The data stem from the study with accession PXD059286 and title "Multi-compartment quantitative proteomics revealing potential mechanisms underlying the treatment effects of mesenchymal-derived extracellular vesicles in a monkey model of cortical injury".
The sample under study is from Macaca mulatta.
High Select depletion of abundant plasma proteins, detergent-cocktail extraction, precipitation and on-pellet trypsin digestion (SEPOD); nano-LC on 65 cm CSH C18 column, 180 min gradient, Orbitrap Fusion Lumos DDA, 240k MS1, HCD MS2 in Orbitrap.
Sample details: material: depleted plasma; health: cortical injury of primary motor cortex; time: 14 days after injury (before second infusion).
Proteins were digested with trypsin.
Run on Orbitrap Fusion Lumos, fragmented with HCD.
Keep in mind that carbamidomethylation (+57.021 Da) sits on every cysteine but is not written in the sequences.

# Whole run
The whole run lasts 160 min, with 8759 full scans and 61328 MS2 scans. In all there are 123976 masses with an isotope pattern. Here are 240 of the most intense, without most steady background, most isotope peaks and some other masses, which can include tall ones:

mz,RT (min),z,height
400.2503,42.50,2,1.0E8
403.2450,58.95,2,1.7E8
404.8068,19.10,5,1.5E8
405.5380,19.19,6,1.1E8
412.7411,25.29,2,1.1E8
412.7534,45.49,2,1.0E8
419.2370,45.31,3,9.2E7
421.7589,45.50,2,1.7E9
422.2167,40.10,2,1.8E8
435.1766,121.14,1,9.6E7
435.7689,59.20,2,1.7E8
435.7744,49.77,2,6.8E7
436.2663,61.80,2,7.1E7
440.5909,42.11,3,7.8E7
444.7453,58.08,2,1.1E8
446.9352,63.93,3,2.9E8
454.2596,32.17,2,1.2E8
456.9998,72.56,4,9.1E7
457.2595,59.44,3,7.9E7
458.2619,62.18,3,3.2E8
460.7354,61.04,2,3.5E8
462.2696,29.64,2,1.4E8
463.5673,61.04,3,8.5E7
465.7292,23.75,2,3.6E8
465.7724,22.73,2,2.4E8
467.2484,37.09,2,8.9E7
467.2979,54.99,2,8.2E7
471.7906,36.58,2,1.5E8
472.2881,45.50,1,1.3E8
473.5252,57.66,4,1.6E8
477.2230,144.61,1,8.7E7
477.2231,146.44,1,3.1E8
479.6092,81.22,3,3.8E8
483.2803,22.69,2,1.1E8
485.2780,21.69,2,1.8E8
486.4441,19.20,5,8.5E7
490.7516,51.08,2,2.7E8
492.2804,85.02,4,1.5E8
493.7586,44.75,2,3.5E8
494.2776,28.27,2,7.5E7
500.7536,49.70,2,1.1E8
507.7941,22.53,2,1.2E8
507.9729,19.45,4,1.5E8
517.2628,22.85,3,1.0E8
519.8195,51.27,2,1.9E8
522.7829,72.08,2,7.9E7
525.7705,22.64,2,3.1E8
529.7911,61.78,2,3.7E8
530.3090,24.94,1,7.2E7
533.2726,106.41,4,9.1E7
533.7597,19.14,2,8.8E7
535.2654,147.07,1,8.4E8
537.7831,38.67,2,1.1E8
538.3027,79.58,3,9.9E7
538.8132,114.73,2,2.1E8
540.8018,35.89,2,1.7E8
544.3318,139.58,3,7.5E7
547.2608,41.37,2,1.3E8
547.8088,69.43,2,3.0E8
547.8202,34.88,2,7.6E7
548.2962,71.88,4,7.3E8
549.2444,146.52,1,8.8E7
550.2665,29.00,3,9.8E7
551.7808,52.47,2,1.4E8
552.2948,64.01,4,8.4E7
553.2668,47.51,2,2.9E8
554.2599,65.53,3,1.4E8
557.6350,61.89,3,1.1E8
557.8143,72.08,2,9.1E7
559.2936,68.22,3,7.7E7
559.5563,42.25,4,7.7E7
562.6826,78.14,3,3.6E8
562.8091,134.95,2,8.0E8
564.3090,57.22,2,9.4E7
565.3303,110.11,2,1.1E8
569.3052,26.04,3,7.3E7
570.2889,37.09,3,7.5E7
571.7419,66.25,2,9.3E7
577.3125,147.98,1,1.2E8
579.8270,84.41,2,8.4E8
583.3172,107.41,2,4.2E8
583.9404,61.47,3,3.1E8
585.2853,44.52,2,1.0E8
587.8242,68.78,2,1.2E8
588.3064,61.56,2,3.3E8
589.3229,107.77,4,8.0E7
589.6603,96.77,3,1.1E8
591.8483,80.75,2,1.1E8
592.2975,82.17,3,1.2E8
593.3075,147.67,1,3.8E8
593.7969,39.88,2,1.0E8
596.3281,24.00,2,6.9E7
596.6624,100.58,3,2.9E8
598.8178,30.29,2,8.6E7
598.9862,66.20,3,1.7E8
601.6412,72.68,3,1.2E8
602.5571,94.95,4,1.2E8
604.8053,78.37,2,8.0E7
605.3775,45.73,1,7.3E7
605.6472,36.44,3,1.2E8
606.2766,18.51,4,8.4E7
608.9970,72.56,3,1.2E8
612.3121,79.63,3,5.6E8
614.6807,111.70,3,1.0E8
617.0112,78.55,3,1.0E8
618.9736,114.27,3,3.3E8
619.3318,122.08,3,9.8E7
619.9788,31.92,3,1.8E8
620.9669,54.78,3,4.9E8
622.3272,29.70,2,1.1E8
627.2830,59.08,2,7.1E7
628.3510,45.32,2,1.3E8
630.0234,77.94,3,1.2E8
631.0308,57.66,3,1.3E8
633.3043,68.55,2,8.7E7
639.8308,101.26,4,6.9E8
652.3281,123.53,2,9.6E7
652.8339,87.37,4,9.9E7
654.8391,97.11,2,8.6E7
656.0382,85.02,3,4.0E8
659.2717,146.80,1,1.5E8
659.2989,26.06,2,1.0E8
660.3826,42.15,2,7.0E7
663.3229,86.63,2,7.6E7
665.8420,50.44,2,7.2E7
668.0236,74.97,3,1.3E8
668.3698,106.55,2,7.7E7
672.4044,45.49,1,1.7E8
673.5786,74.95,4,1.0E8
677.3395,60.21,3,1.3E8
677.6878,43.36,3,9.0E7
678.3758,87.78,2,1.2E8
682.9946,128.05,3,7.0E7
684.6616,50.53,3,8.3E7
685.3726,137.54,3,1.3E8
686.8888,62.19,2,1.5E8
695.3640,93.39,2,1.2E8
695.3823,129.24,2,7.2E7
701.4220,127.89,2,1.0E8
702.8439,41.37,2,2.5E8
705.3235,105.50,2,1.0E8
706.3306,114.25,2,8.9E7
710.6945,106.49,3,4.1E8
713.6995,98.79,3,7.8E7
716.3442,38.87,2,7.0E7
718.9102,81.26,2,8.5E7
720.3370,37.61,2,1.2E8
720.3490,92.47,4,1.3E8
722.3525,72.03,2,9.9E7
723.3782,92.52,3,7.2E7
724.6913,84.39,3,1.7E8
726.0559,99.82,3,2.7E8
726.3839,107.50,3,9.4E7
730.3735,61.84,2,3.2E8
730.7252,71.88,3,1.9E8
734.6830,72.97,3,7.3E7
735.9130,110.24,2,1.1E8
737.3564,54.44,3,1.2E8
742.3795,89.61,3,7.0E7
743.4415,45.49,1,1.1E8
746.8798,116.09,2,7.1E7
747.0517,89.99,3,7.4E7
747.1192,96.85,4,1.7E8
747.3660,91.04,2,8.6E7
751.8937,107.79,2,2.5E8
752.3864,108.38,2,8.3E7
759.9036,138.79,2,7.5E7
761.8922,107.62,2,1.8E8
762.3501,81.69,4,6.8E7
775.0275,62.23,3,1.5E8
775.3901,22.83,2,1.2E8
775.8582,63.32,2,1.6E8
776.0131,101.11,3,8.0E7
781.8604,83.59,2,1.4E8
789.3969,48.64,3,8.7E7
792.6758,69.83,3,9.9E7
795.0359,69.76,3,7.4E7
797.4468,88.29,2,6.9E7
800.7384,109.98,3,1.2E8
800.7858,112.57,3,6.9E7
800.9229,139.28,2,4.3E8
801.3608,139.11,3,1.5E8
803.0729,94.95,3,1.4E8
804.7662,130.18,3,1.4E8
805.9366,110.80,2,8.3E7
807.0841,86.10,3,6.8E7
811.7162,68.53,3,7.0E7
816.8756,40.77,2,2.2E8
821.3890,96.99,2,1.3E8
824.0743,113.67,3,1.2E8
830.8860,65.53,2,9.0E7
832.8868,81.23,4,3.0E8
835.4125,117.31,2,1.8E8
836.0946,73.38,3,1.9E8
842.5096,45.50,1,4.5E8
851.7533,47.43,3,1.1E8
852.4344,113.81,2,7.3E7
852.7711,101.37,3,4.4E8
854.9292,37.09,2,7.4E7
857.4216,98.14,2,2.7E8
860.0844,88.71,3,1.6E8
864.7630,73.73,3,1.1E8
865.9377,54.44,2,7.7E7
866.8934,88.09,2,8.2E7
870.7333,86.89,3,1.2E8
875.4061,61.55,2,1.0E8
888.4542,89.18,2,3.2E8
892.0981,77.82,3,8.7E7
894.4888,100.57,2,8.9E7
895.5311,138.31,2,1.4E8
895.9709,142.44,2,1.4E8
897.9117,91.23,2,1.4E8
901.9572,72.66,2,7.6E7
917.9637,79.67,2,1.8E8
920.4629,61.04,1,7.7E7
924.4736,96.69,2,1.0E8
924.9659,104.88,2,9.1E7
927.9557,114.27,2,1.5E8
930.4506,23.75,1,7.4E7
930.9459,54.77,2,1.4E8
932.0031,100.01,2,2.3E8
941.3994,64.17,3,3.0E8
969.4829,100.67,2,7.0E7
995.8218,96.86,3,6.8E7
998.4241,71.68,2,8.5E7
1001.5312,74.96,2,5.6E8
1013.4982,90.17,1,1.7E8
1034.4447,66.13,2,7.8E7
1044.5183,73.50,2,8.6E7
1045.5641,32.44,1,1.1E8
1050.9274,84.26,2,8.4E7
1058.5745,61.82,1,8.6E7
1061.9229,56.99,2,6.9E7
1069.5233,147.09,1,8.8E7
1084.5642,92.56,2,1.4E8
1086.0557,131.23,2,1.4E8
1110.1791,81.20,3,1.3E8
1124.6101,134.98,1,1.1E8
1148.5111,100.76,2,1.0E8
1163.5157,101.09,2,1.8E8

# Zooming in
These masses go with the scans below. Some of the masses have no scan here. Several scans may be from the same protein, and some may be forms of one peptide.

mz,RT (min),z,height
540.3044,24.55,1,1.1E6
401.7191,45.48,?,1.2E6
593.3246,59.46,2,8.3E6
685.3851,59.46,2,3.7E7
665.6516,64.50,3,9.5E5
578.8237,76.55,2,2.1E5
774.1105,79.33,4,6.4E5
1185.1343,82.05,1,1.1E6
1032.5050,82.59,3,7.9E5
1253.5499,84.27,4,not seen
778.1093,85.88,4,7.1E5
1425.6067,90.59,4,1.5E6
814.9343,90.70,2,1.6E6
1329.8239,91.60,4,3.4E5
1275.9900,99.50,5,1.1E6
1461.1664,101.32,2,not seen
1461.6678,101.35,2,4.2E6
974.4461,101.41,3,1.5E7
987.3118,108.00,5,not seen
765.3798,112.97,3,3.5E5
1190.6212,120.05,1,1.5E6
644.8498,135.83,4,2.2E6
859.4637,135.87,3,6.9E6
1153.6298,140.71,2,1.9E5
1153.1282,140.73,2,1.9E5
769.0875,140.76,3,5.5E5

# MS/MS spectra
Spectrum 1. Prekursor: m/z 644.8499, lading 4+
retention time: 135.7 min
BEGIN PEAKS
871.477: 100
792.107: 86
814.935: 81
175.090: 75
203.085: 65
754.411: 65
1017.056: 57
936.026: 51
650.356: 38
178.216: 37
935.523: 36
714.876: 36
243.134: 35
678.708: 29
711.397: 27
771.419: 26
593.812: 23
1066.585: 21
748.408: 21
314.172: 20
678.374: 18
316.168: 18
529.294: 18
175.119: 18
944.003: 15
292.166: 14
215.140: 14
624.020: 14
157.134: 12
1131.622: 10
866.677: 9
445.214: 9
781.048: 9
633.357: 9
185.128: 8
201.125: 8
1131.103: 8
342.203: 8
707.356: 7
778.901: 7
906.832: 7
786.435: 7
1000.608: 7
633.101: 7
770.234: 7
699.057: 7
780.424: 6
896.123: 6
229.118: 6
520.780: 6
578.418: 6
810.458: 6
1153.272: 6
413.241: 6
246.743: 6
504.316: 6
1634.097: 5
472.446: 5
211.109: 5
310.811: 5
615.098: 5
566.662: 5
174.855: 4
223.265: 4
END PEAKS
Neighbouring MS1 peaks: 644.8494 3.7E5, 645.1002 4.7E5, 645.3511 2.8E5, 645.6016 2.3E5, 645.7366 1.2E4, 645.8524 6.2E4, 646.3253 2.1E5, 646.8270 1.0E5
Labelled peaks:
| m/z | ion |
|---|---|
| 157.134 | int AL-CO |
| 175.090 | a2 |
| 175.119 | y1 |
| 185.128 | int AL |
| 201.125 | int LS |
| 203.085 | b2 |
| 211.109 | int EV-H2O |
| 215.140 | int LE-CO |
| 229.118 | int EV |
| 243.134 | int LE |
| 292.166 | int YK |
| 314.172 | int ALE |
| 316.168 | b3 |
| 342.203 | int LEV |
| 413.241 | int ALEV |
| 445.214 | b4 |
| 504.316 | int VYKL |
| 520.780 | y8-NH3++ |
| 529.294 | y8++ |
| 593.812 | y9++ |
| 624.020 | y15+++ |
| 650.356 | y10++ |
| 678.374 | y16+++ |
| 678.708 | y16+++ isotope |
| 711.397 | y17+++ |
| 714.876 | y11++ |
| 754.411 | y18+++ |
| 771.419 | y12++ |
| 792.107 | y19+++ |
| 814.935 | y13++ |
| 871.477 | y14++ |
| 935.523 | y15++ |
| 936.026 | y15++ isotope |
| 1017.056 | y16++ |
| 1066.585 | y17++ |
| 1131.103 | y18++ |
| 1131.622 | b10-NH3 |
Candidates, best first:
* MALEVYKLSLEIEQLELQRDR (prob. 99%)

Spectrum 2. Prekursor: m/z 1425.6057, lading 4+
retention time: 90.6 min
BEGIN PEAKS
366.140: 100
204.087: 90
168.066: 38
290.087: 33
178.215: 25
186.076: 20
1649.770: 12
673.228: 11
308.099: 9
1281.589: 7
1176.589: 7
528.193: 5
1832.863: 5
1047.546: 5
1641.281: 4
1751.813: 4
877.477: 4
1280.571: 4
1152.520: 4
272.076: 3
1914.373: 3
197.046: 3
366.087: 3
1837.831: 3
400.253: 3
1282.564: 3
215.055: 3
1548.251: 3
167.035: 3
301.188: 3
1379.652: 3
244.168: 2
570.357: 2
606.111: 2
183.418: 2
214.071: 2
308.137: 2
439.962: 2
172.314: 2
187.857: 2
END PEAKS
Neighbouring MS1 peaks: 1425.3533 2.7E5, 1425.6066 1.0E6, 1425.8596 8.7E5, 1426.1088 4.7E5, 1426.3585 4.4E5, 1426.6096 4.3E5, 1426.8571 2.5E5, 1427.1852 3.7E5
Labelled peaks:
| m/z | ion |
|---|---|
| 168.066 | HexNAc-2H2O oxonium |
| 186.076 | HexNAc-H2O oxonium |
| 204.087 | HexNAc oxonium |
| 244.168 | y2 |
| 290.087 | NeuGc-H2O oxonium |
| 301.188 | y3 |
| 308.099 | NeuGc oxonium |
| 366.140 | HexHexNAc oxonium |
| 400.253 | y4 |
| 528.193 | Hex2HexNAc oxonium |
| 570.357 | y6 |
| 877.477 | y9 |
| 1047.546 | b9 |
| 1152.520 | y11 |
| 1176.589 | b10 |
| 1280.571 | y12 |
| 1379.652 | y13 |
| 1548.251 | Y0++ |
| 1649.770 | Y1++ |
Candidates, best first:
* LSVDKNQYVEPEN[Glycan:HexNAc5Hex6NeuGc2]VTVQCDSGYGIVGPK selected as M+2 (prob. 90%)

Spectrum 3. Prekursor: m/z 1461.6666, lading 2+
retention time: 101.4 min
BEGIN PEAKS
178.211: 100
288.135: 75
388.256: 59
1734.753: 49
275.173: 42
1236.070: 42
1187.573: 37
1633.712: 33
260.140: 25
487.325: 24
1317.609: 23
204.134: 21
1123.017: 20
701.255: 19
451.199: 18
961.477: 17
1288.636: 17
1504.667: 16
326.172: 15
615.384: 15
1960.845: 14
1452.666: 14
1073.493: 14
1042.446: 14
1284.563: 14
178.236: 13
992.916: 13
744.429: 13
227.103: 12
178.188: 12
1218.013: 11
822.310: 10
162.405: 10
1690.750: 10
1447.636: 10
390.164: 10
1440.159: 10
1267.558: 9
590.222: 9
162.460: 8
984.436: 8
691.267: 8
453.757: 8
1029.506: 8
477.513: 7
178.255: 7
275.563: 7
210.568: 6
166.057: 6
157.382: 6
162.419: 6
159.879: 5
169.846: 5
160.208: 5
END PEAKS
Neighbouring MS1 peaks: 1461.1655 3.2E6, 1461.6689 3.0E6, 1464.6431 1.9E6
Labelled peaks:
| m/z | ion |
|---|---|
| 204.134 | y2 |
| 227.103 | int PE |
| 260.140 | a2 |
| 275.173 | y3 |
| 288.135 | b2 |
| 326.172 | int PEV |
| 388.256 | y4 |
| 390.164 | int YPE |
| 451.199 | b3 |
| 487.325 | y5 |
| 615.384 | y6 |
| 701.255 | int PEGCEQ |
| 744.429 | y7 |
| 961.477 | y9 |
| 1029.506 | b8 |
| 1073.493 | y18++ |
| 1123.017 | y19++ |
| 1187.573 | y11 |
| 1218.013 | b19++ |
| 1236.070 | y21++ |
| 1267.558 | b20++ |
| 1288.636 | y12 |
| 1317.609 | y22++ |
| 1452.666 | precursor-NH3++ |
| 1504.667 | b11 |
| 1633.712 | b12 |
| 1734.753 | b13 |
| 1960.845 | b15 |
Candidates, best first:
* TWYPEVPRCEWETPEGCEQVLAGK selected as M+1 (prob. 99%)

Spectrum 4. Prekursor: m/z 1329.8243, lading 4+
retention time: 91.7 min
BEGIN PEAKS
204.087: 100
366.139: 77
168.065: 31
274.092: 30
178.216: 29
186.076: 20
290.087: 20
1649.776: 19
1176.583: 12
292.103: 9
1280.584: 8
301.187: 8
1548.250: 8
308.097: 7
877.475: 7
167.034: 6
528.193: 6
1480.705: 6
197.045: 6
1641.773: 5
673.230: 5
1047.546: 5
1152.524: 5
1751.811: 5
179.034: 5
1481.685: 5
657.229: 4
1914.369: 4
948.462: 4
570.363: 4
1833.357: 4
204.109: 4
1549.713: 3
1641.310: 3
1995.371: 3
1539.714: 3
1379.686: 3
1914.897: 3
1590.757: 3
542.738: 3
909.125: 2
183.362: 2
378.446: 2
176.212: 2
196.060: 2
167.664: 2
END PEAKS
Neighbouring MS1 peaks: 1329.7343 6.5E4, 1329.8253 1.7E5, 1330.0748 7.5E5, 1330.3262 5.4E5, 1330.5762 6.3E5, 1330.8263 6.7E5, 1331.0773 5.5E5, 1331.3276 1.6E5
Labelled peaks:
| m/z | ion |
|---|---|
| 168.065 | HexNAc-2H2O oxonium |
| 186.076 | HexNAc-H2O oxonium |
| 204.087 | HexNAc oxonium |
| 274.092 | NeuAc-H2O oxonium |
| 290.087 | NeuGc-H2O oxonium |
| 292.103 | NeuAc oxonium |
| 301.187 | y3 |
| 308.097 | NeuGc oxonium |
| 366.139 | HexHexNAc oxonium |
| 528.193 | Hex2HexNAc oxonium |
| 570.363 | y6 |
| 657.229 | HexHexNAcNeuAc oxonium |
| 877.475 | y9 |
| 948.462 | b8 |
| 1047.546 | b9 |
| 1152.524 | y11 |
| 1176.583 | b10 |
| 1280.584 | y12 |
| 1379.686 | y13 |
| 1480.705 | y14 |
| 1548.250 | Y0++ |
| 1649.776 | Y1++ |
Candidates, best first:
* LSVDKNQYVEPEN[Glycan:HexNAc4Hex5NeuAc1NeuGc1]VTVQCDSGYGIVGPK (prob. 90%)

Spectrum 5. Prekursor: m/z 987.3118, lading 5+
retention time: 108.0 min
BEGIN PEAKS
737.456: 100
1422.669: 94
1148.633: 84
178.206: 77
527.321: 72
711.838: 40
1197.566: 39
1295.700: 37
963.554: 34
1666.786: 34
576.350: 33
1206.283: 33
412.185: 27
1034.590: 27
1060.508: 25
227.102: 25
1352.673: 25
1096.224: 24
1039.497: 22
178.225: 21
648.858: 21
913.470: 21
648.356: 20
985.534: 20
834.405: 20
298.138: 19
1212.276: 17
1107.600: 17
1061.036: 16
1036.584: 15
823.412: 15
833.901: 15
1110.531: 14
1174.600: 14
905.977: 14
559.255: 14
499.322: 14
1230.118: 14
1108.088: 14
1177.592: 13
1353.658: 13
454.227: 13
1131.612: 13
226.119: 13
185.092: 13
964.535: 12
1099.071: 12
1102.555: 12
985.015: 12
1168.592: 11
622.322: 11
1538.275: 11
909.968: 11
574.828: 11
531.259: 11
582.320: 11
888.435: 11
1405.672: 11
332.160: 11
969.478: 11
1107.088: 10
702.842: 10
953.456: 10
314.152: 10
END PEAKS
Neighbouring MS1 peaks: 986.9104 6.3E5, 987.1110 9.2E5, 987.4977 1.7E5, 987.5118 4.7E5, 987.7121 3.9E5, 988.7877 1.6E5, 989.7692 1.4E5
Labelled peaks: nothing assigned
Candidates, best first: unidentified

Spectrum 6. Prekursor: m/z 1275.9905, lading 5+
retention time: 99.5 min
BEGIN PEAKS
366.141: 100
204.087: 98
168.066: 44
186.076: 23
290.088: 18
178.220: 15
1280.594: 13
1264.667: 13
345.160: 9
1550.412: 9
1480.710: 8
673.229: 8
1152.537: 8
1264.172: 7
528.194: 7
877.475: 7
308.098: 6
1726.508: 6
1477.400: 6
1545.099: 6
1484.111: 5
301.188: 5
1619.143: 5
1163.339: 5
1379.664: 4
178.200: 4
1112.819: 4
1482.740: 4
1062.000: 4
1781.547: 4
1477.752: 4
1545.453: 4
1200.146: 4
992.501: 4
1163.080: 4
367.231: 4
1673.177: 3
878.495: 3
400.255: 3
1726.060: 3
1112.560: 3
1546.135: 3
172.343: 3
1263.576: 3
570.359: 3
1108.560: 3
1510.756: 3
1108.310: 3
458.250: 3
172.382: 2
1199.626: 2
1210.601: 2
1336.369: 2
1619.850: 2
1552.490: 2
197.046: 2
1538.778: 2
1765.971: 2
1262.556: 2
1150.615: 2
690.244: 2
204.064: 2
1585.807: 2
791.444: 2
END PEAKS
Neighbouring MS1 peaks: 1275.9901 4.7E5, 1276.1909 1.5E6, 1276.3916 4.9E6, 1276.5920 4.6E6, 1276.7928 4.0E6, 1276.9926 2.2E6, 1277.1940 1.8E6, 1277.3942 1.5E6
Labelled peaks:
| m/z | ion |
|---|---|
| 168.066 | HexNAc-2H2O oxonium |
| 186.076 | HexNAc-H2O oxonium |
| 204.087 | HexNAc oxonium |
| 290.088 | NeuGc-H2O oxonium |
| 301.188 | y3 |
| 308.098 | NeuGc oxonium |
| 345.160 | b3 |
| 366.141 | HexHexNAc oxonium |
| 400.255 | y4 |
| 458.250 | b4 |
| 528.194 | Hex2HexNAc oxonium |
| 570.359 | y6 |
| 877.475 | y9 |
| 992.501 | y10 |
| 1152.537 | y11 |
| 1163.080 | Y1++++ |
| 1163.339 | Y1++++ isotope |
| 1263.576 | y12-NH3 |
| 1264.172 | b22++ |
| 1264.667 | b22++ isotope |
| 1280.594 | y12 |
| 1379.664 | y13 |
| 1480.710 | y14 |
| 1482.740 | Y0+++ |
| 1765.971 | b16 |
Candidates, best first:
* ALCLKPELVNGRLSVDKNQYVEPEN[Glycan:HexNAc4Hex5NeuGc1]VTVQCDSGYGIVGPK (prob. 90%)

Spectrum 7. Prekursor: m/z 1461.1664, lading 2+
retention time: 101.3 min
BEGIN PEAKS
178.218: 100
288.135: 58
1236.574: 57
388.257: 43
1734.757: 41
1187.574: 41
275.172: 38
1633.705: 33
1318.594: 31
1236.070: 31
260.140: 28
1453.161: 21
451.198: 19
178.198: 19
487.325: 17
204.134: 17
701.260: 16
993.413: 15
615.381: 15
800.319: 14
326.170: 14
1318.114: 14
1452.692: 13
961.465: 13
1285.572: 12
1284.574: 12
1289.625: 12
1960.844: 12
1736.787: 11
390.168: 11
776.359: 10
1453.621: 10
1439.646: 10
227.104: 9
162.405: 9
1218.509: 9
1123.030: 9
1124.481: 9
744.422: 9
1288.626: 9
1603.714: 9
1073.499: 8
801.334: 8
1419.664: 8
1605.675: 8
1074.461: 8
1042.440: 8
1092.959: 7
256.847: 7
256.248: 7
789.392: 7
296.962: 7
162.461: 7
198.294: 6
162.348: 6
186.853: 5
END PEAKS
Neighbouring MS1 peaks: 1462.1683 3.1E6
Labelled peaks:
| m/z | ion |
|---|---|
| 204.134 | y2 |
| 227.104 | int PE |
| 260.140 | a2 |
| 275.172 | y3 |
| 288.135 | b2 |
| 326.170 | int PEV |
| 388.257 | y4 |
| 390.168 | int YPE |
| 451.198 | b3 |
| 487.325 | y5 |
| 615.381 | y6 |
| 701.260 | int PEGCEQ |
| 744.422 | y7 |
| 776.359 | b6 |
| 961.465 | y9 |
| 1073.499 | y18++ |
| 1123.030 | y19++ |
| 1187.574 | y11 |
| 1236.070 | y21++ |
| 1236.574 | y21++ isotope |
| 1288.626 | y12 |
| 1289.625 | y12 isotope |
| 1318.594 | b10 |
| 1603.714 | y14 |
| 1633.705 | b12 |
| 1734.757 | b13 |
| 1960.844 | b15 |
Candidates, best first:
* TWYPEVPRCEWETPEGCEQVLAGK (prob. 99%)

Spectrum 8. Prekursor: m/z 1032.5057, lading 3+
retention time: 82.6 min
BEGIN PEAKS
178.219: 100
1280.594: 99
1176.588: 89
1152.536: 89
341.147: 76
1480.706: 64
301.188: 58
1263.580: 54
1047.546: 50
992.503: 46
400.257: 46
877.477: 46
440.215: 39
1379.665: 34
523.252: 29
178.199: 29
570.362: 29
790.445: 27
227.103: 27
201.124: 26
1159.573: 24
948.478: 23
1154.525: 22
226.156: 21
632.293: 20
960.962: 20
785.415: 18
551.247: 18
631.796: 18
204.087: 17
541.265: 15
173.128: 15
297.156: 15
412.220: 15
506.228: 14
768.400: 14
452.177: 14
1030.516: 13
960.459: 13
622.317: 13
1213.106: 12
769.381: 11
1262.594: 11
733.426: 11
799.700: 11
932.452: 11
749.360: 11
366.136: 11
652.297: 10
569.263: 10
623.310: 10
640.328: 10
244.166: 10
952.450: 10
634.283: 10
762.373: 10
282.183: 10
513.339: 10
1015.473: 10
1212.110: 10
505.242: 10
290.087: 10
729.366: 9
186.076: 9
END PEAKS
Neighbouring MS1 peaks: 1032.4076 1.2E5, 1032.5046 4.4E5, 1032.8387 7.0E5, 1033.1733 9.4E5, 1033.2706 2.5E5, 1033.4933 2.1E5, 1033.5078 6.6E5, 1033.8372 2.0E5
Labelled peaks:
| m/z | ion |
|---|---|
| 173.128 | a2 |
| 201.124 | b2 |
| 226.156 | y2-H2O |
| 227.103 | int EP |
| 244.166 | y2 |
| 282.183 | b3-H2O |
| 301.188 | y3 |
| 341.147 | int PEN |
| 400.257 | y4 |
| 440.215 | int PENV |
| 505.242 | int NQYV |
| 513.339 | y5 |
| 541.265 | int PENVT |
| 570.362 | y6 |
| 631.796 | y12-H2O++ |
| 632.293 | y12-NH3++ |
| 640.328 | b6-NH3 |
| 733.426 | y7 |
| 785.415 | b7 |
| 790.445 | y8 |
| 877.477 | y9 |
| 948.478 | b8 |
| 960.459 | y18++ |
| 960.962 | y18++ isotope |
| 992.503 | y10 |
| 1030.516 | b9-NH3 |
| 1047.546 | b9 |
| 1152.536 | y11 |
| 1159.573 | b10-NH3 |
| 1176.588 | b10 |
| 1262.594 | y12-H2O |
| 1263.580 | b22++ |
| 1280.594 | y12 |
| 1379.665 | y13 |
| 1480.706 | y14 |
Candidates, best first:
* LSVDKNQYVEPENVTVQCDSGYGIVGPK (prob. 99%)

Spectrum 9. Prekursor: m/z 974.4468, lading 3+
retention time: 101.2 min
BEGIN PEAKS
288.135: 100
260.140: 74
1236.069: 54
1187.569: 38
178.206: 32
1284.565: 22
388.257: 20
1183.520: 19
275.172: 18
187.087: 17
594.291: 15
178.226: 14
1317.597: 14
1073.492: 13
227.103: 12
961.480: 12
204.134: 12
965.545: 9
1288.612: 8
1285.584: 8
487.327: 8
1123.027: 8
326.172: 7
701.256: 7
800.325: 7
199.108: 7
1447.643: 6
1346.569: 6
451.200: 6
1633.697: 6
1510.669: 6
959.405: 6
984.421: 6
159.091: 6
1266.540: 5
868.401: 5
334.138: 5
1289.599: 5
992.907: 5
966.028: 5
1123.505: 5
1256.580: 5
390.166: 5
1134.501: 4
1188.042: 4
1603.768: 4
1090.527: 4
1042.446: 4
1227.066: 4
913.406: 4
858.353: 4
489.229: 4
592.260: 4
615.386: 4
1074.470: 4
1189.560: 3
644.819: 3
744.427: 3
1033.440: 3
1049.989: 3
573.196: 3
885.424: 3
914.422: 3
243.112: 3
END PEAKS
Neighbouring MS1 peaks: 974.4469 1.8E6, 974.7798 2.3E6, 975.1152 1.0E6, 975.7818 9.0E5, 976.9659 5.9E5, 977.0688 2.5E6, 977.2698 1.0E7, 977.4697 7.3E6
The same neutral mass as scan 7, in a different charge state and at about the same time. Recurring here: that scan's y6, y7, y9, y11, y12, y18++, y19++ and y21++.
Labelled peaks:
| m/z | ion |
|---|---|
| 159.091 | imm W |
| 199.108 | int TP |
| 204.134 | y2 |
| 227.103 | int PE |
| 260.140 | a2 |
| 275.172 | y3 |
| 288.135 | b2 |
| 326.172 | int PEV |
| 388.257 | y4 |
| 390.166 | int YPE |
| 451.200 | b3 |
| 487.327 | y5 |
| 573.196 | int PEGCE |
| 594.291 | y11++ |
| 615.386 | y6 |
| 644.819 | y12++ |
| 701.256 | int PEGCEQ |
| 744.427 | y7 |
| 858.353 | int PRCEWE |
| 961.480 | y9 |
| 1073.492 | y18++ |
| 1090.527 | y10 |
| 1123.027 | y19++ |
| 1187.569 | y11 |
| 1189.560 | b9 |
| 1227.066 | y21-H2O++ |
| 1236.069 | y21++ |
| 1288.612 | y12 |
| 1317.597 | y22++ |
| 1603.768 | y14 |
| 1633.697 | b12 |
Candidates, best first:
* TWYPEVPRCEWETPEGCEQVLAGK (prob. 99%)

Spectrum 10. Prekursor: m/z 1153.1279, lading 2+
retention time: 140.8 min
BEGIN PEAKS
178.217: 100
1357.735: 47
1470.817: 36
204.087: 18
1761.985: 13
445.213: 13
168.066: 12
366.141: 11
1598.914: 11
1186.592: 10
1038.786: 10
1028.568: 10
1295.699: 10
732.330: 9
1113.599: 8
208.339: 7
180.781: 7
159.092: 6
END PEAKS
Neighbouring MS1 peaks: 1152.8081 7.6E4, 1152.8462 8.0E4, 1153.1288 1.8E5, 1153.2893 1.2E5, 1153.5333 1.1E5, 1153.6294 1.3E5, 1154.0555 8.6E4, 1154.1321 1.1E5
Labelled peaks:
| m/z | ion |
|---|---|
| 445.213 | b4 |
| 1028.568 | y8 |
| 1357.735 | y11 |
| 1470.817 | y12 |
| 1598.914 | y13 |
| 1761.985 | y14 |
Candidates, best first:
* MALEVYKLSLEIEQLELQR (prob. 90%)

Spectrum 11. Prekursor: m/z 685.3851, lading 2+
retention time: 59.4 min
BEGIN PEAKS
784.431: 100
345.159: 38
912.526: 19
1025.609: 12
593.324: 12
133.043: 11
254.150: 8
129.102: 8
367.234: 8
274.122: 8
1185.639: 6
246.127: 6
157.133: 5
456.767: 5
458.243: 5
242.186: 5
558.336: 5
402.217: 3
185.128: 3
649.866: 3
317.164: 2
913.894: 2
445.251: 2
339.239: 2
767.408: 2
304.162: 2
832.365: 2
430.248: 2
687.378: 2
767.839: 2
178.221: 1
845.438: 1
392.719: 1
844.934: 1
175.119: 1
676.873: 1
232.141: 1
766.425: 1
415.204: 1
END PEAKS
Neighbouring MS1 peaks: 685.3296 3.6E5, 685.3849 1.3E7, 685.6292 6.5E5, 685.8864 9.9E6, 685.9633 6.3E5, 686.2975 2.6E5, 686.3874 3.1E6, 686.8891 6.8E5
Labelled peaks:
| m/z | ion |
|---|---|
| 133.043 | imm C(cam) |
| 157.133 | a2 |
| 175.119 | y1 |
| 185.128 | b2 |
| 232.141 | y2 |
| 242.186 | int LK |
| 246.127 | int LC-CO |
| 274.122 | int LC |
| 317.164 | a3 |
| 339.239 | int LKP |
| 345.159 | b3 |
| 392.719 | y7++ |
| 402.217 | int CLK |
| 430.248 | a4 |
| 445.251 | y4 |
| 456.767 | y8++ |
| 458.243 | b4 |
| 558.336 | y5 |
| 593.324 | y10++ |
| 649.866 | y11++ |
| 676.873 | precursor-NH3++ |
| 687.378 | y6 |
| 766.425 | y7-H2O |
| 767.408 | y7-NH3 |
| 784.431 | y7 |
| 912.526 | y8 |
| 1025.609 | y9 |
| 1185.639 | y10 |
Candidates, best first:
* ALCLKPELVNGR (prob. 50%)
* ALCLKPEIVNGR (prob. 50%)

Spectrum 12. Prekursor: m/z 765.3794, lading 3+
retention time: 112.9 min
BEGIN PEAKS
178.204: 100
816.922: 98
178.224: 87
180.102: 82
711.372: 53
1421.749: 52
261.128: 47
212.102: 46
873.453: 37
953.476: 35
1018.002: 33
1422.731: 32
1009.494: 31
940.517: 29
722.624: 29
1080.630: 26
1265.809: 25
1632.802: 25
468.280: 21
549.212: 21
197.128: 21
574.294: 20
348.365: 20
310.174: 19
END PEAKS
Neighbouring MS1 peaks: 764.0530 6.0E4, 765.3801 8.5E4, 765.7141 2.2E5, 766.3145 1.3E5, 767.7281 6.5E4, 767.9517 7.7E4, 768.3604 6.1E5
Labelled peaks:
| m/z | ion |
|---|---|
| 197.128 | b2-CH4SO |
| 212.102 | int PN |
| 261.128 | b2 |
| 310.174 | y2 |
| 549.212 | b4 |
| 711.372 | y12++ |
| 816.922 | y14++ |
| 873.453 | y15++ |
| 953.476 | y16++ |
| 1080.630 | y9 |
| 1421.749 | y12 |
| 1632.802 | y14 |
Candidates, best first:
* LM[Oxidation]QCLPNPEDVKMALEVYK (prob. 90%)

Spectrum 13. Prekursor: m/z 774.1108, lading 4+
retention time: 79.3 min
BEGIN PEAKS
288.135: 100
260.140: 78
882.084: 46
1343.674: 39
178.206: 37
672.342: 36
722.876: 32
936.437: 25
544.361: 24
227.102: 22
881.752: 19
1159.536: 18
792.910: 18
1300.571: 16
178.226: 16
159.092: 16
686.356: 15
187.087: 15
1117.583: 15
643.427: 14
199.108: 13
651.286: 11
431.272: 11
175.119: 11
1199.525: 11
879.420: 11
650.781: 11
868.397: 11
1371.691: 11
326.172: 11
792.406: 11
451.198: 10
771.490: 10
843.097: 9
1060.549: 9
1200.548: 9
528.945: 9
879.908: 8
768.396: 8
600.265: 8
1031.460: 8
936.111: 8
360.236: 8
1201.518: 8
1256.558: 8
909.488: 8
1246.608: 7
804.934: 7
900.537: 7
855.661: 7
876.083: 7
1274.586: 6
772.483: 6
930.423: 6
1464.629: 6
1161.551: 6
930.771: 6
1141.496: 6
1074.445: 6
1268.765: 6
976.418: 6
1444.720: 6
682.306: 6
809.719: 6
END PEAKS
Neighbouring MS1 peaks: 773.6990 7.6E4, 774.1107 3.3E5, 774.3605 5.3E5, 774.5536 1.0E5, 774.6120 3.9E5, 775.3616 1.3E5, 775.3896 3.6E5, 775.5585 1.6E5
Relative to scan 9, the neutral mass is about 172.10 Da heavier. Shared peaks include scan 9's b2 and b3. Shifted by that mass, divided by the ion's charge: scan 9's y18++ to 1159.536 (y19++ here).
Labelled peaks:
| m/z | ion |
|---|---|
| 159.092 | imm W |
| 175.119 | y1 |
| 199.108 | int TP |
| 227.102 | int PE |
| 260.140 | a2 |
| 288.135 | b2 |
| 326.172 | int PEV |
| 360.236 | y3 |
| 431.272 | y4 |
| 451.198 | b3 |
| 544.361 | y5 |
| 643.427 | y6 |
| 651.286 | b10-NH3++ |
| 672.342 | y12++ |
| 722.876 | y13++ |
| 771.490 | y7 |
| 879.420 | y15-H2O++ |
| 879.908 | y15-NH3++ |
| 881.752 | y22+++ |
| 882.084 | y22+++ isotope |
| 900.537 | y8 |
| 936.111 | y23+++ |
| 936.437 | y23+++ isotope |
| 1060.549 | y9 |
| 1117.583 | y10 |
| 1159.536 | y19++ |
| 1200.548 | y20-NH3++ |
| 1246.608 | y11 |
| 1300.571 | b10-H2O |
| 1343.674 | y12 |
| 1444.720 | y13 |
Candidates, best first:
* TWYPEVPRCEW[Oxidation]ETPEGCEQVLAGKR (prob. 65%)
* TWYPEVP[Oxidation]RCEWETPEGCEQVLAGKR (prob. 10%)
* anything else (prob. 25%)

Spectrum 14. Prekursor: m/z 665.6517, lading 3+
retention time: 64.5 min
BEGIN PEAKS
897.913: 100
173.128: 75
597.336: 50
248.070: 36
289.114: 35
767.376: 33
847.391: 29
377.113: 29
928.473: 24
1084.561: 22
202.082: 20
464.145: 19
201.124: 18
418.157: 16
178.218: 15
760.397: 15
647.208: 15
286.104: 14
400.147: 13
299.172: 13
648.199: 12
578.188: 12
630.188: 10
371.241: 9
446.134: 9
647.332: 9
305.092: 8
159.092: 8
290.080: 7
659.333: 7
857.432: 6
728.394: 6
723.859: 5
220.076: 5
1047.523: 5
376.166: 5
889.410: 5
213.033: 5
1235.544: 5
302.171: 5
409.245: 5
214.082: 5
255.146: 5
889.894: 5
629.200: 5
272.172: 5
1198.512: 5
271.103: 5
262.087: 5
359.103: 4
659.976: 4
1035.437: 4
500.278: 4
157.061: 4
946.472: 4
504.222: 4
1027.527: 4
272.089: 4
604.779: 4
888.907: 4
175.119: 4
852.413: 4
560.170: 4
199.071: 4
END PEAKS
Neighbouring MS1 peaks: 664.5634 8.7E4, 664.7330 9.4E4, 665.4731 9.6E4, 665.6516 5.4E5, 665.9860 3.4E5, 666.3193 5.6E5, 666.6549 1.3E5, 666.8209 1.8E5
Labelled peaks:
| m/z | ion |
|---|---|
| 159.092 | imm W |
| 173.128 | a2 |
| 175.119 | y1 |
| 201.124 | b2 |
| 255.146 | y2-NH3 |
| 262.087 | int TC |
| 272.172 | y2 |
| 299.172 | y5++ |
| 302.171 | b3 |
| 359.103 | int CSE-H2O |
| 371.241 | y3 |
| 377.113 | int CSE |
| 500.278 | y4 |
| 597.336 | y5 |
| 659.333 | y10++ |
| 659.976 | precursor-NH3+++ |
| 723.859 | y11++ |
| 760.397 | y6 |
| 767.376 | y12++ |
| 847.391 | y13++ |
| 888.907 | y14-H2O++ |
| 889.410 | y14-NH3++ |
| 897.913 | y14++ |
| 928.473 | y7-H2O |
| 946.472 | y7 |
| 1047.523 | y8 |
| 1235.544 | b10 |
Candidates, best first:
* SITCSENRTWYPEVPR (prob. 99%)
Further peaks fit a co-eluting peptide: SCGVAEYGVYVK (2+), giving b2 248.070, b3 305.092, y3 409.245, y6 728.394, y10 1084.561

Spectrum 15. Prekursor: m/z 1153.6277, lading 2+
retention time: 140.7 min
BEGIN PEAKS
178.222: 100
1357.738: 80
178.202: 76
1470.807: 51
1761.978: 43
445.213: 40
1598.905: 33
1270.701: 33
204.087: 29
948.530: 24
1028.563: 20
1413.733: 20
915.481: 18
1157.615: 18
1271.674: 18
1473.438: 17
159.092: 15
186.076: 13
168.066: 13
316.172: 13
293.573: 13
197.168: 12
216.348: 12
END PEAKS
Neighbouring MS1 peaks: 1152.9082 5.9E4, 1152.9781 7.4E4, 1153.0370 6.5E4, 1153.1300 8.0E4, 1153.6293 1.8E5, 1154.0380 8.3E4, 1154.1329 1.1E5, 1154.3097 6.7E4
Labelled peaks:
| m/z | ion |
|---|---|
| 316.172 | b3 |
| 445.213 | b4 |
| 915.481 | y7 |
| 948.530 | b8 |
| 1028.563 | y8 |
| 1157.615 | y9 |
| 1270.701 | y10 |
| 1357.738 | y11 |
| 1470.807 | y12 |
| 1598.905 | y13 |
| 1761.978 | y14 |
Candidates, best first:
* MALEVYKLSLEIEQLELQR selected as M+1 (prob. 99%)

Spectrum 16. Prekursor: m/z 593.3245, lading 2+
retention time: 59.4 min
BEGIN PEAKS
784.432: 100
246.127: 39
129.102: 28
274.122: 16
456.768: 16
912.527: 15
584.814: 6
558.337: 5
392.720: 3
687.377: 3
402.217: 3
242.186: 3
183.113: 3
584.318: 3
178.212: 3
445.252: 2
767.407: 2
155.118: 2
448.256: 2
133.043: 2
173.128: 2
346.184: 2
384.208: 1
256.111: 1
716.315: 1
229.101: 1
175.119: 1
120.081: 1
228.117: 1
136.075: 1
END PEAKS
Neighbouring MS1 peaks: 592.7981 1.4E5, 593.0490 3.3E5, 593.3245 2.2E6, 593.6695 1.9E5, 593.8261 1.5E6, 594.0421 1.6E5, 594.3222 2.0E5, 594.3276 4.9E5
Labelled peaks:
| m/z | ion |
|---|---|
| 133.043 | a1 |
| 175.119 | y1 |
| 242.186 | int LK |
| 246.127 | a2 |
| 256.111 | b2-H2O |
| 274.122 | b2 |
| 346.184 | y3 |
| 384.208 | b3-H2O |
| 392.720 | y7++ |
| 402.217 | b3 |
| 445.252 | y4 |
| 448.256 | y8-NH3++ |
| 456.768 | y8++ |
| 558.337 | y5 |
| 584.318 | precursor-H2O++ |
| 584.814 | precursor-NH3++ |
| 687.377 | y6 |
| 767.407 | y7-NH3 |
| 784.432 | y7 |
| 912.527 | y8 |
Candidates, best first:
* CLKPELVNGR (prob. 50%)
* CLKPEIVNGR (prob. 50%)

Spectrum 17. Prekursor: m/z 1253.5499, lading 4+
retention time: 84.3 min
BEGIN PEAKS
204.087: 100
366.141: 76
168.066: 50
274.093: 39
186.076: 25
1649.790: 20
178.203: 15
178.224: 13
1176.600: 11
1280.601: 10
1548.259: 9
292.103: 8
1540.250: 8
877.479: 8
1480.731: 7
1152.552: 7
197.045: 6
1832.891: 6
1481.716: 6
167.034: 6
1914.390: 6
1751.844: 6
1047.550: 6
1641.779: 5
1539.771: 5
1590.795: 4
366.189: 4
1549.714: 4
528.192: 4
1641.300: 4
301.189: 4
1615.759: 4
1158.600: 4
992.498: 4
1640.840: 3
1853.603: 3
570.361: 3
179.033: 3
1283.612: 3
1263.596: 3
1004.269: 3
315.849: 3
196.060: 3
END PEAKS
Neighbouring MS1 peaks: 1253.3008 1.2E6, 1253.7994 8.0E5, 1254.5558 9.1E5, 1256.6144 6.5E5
Labelled peaks:
| m/z | ion |
|---|---|
| 168.066 | HexNAc-2H2O oxonium |
| 186.076 | HexNAc-H2O oxonium |
| 204.087 | HexNAc oxonium |
| 274.093 | NeuAc-H2O oxonium |
| 292.103 | NeuAc oxonium |
| 301.189 | y3 |
| 366.141 | HexHexNAc oxonium |
| 528.192 | Hex2HexNAc oxonium |
| 570.361 | y6 |
| 877.479 | y9 |
| 992.498 | y10 |
| 1047.550 | b9 |
| 1152.552 | y11 |
| 1158.600 | b10-H2O |
| 1176.600 | b10 |
| 1263.596 | b22++ |
| 1280.601 | y12 |
| 1480.731 | y14 |
| 1548.259 | Y0++ |
| 1649.790 | Y1++ |
Candidates, best first:
* LSVDKNQYVEPEN[Glycan:HexNAc4Hex5NeuAc1]VTVQCDSGYGIVGPK selected as M+2 (prob. 90%)

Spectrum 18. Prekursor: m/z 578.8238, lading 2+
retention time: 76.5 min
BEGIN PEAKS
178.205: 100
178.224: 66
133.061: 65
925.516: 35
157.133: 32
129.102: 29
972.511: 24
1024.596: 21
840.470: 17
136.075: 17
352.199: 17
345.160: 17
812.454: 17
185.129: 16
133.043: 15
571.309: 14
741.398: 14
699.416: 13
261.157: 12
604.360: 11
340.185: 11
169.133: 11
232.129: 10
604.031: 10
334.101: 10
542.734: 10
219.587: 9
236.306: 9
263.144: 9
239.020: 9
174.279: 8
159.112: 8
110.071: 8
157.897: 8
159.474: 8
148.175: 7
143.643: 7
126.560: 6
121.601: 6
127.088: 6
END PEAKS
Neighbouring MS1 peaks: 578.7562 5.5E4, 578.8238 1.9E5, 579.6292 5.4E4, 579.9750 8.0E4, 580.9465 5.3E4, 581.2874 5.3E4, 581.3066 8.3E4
Labelled peaks:
| m/z | ion |
|---|---|
| 133.043 | imm C(cam) |
| 133.061 | y1 |
| 157.133 | a2 |
| 185.129 | b2 |
| 232.129 | y2 |
| 340.185 | int PEL |
| 345.160 | b3 |
| 571.309 | y5 |
| 925.516 | b8 |
| 972.511 | y8 |
| 1024.596 | b9 |
Candidates, best first:
* ALCLKPELVN (prob. 50%)
* ALCLKPEIVN (prob. 50%)

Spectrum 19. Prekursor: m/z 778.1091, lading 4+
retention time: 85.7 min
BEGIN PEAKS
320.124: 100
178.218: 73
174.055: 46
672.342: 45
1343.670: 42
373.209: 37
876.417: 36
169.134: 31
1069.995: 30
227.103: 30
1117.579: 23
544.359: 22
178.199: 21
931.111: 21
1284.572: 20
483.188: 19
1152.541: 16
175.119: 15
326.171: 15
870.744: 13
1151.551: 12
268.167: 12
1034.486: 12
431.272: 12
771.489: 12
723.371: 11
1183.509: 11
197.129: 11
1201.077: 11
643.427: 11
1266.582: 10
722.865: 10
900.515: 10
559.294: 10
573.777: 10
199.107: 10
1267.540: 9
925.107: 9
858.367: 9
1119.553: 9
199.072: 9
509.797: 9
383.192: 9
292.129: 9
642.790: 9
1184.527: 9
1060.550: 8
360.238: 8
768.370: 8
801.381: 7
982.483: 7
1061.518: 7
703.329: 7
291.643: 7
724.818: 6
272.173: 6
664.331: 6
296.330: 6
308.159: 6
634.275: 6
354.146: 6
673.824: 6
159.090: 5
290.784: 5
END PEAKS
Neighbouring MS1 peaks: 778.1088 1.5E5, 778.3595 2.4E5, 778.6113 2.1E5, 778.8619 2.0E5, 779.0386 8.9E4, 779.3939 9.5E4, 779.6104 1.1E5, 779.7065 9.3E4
Labelled peaks:
| m/z | ion |
|---|---|
| 159.090 | imm W |
| 169.134 | int VP-CO |
| 175.119 | y1 |
| 197.129 | int VP |
| 199.107 | int TP |
| 227.103 | int PE |
| 292.129 | a2 |
| 308.159 | int PEV-H2O |
| 320.124 | b2 |
| 326.171 | int PEV |
| 360.238 | y3 |
| 431.272 | y4 |
| 483.188 | b3 |
| 544.359 | y5 |
| 559.294 | y10++ |
| 643.427 | y6 |
| 672.342 | y12++ |
| 722.865 | y13++ |
| 723.371 | y13++ isotope |
| 771.489 | y7 |
| 876.417 | y22+++ |
| 900.515 | y8 |
| 1060.550 | y9 |
| 1061.518 | b8 |
| 1117.579 | y10 |
| 1151.551 | y19++ |
| 1201.077 | y20++ |
| 1343.670 | y12 |
Candidates, best first:
* TW[Dioxidation]YPEVPRCEWETPEGCEQVLAGKR (prob. 90%)

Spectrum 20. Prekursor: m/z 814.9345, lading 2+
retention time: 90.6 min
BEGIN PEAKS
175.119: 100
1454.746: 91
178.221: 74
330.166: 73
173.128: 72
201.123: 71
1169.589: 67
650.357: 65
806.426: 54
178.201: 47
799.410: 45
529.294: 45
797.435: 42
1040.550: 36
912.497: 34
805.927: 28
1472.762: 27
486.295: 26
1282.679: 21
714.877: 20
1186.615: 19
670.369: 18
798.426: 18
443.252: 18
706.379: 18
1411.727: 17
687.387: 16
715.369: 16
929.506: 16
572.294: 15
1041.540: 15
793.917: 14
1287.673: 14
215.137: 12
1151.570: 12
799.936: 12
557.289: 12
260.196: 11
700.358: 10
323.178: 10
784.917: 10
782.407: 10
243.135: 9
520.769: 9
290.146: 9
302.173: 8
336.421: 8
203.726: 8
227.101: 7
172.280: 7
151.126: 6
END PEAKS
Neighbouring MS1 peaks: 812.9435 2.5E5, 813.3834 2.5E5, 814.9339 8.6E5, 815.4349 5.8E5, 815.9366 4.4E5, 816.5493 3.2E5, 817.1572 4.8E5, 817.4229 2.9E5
Against scan 1, the neutral mass is about 947.52 Da lighter. Recurring here: scan 1's y1, y8++, y10++ and y11++.
Labelled peaks:
| m/z | ion |
|---|---|
| 173.128 | a2 |
| 175.119 | y1 |
| 201.123 | b2 |
| 215.137 | int LE-CO |
| 243.135 | int LE |
| 290.146 | y2 |
| 302.173 | a3 |
| 330.166 | b3 |
| 443.252 | b4 |
| 520.769 | y8-NH3++ |
| 529.294 | y8++ |
| 557.289 | y4-NH3 |
| 572.294 | b5 |
| 650.357 | y10++ |
| 670.369 | b11++ |
| 687.387 | y5 |
| 700.358 | b6 |
| 714.877 | y11++ |
| 798.426 | y6-H2O |
| 799.410 | y6-NH3 |
| 805.927 | precursor-H2O++ |
| 806.426 | precursor-NH3++ |
| 912.497 | y7-NH3 |
| 929.506 | y7 |
| 1040.550 | y8-NH3 |
| 1169.589 | y9-NH3 |
| 1186.615 | y9 |
| 1282.679 | y10-NH3 |
| 1411.727 | y11-NH3 |
| 1454.746 | b12 |
Candidates, best first:
* SLEIEQLELQRDR (prob. 99%)

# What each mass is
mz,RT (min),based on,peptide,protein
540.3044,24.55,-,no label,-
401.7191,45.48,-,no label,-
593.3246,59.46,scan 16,CLKPELVNGR (I or L uncertain),C4b-binding protein alpha chain (G7MEQ0)
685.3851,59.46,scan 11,ALCLKPELVNGR (I or L uncertain),C4b-binding protein alpha chain (G7MEQ0)
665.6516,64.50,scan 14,SITCSENRTWYPEVPR,C4b-binding protein alpha chain (G7MEQ0)
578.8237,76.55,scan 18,ALCLKPELVN (I or L uncertain),C4b-binding protein alpha chain (G7MEQ0)
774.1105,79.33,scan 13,TWYPEVPRCEW[Oxidation]ETPEGCEQVLAGKR (uncertain),"C4b-binding protein alpha chain (G7MEQ0), if the peptide is right"
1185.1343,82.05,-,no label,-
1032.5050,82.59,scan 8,LSVDKNQYVEPENVTVQCDSGYGIVGPK,C4b-binding protein alpha chain (G7MEQ0)
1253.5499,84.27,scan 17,LSVDKNQYVEPEN[Glycan:HexNAc4Hex5NeuAc1]VTVQCDSGYGIVGPK selected as M+2,C4b-binding protein alpha chain (G7MEQ0)
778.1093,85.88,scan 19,TW[Dioxidation]YPEVPRCEWETPEGCEQVLAGKR,C4b-binding protein alpha chain (G7MEQ0)
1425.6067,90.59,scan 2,LSVDKNQYVEPEN[Glycan:HexNAc5Hex6NeuGc2]VTVQCDSGYGIVGPK selected as M+2,C4b-binding protein alpha chain (G7MEQ0)
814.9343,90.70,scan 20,SLEIEQLELQRDR,C4b-binding protein alpha chain (G7MEQ0)
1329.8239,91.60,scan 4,LSVDKNQYVEPEN[Glycan:HexNAc4Hex5NeuAc1NeuGc1]VTVQCDSGYGIVGPK,C4b-binding protein alpha chain (G7MEQ0)
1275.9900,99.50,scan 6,ALCLKPELVNGRLSVDKNQYVEPEN[Glycan:HexNAc4Hex5NeuGc1]VTVQCDSGYGIVGPK,C4b-binding protein alpha chain (G7MEQ0)
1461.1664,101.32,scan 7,TWYPEVPRCEWETPEGCEQVLAGK,C4b-binding protein alpha chain (G7MEQ0)
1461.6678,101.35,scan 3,TWYPEVPRCEWETPEGCEQVLAGK selected as M+1,C4b-binding protein alpha chain (G7MEQ0)
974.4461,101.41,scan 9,TWYPEVPRCEWETPEGCEQVLAGK,C4b-binding protein alpha chain (G7MEQ0)
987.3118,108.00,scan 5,no label,-
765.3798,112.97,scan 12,LM[Oxidation]QCLPNPEDVKMALEVYK,C4b-binding protein alpha chain (G7MEQ0)
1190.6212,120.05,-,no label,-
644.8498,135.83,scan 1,MALEVYKLSLEIEQLELQRDR,C4b-binding protein alpha chain (G7MEQ0)
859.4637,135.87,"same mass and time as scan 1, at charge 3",MALEVYKLSLEIEQLELQRDR,C4b-binding protein alpha chain (G7MEQ0)
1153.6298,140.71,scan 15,MALEVYKLSLEIEQLELQR selected as M+1,C4b-binding protein alpha chain (G7MEQ0)
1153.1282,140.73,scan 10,MALEVYKLSLEIEQLELQR,C4b-binding protein alpha chain (G7MEQ0)
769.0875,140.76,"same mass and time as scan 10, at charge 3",MALEVYKLSLEIEQLELQR,C4b-binding protein alpha chain (G7MEQ0)

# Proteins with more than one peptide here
- Scans 1, 2, 3, 4, 6, 7, 8, 9, 10, 11, 12, 14, 15, 16, 17, 18, 19 and 20: 12 peptides of C4b-binding protein alpha chain (EGK_01711, G7MEQ0). These scans cover residues 555-660 of its 670 residues. Scan 13 may belong here too.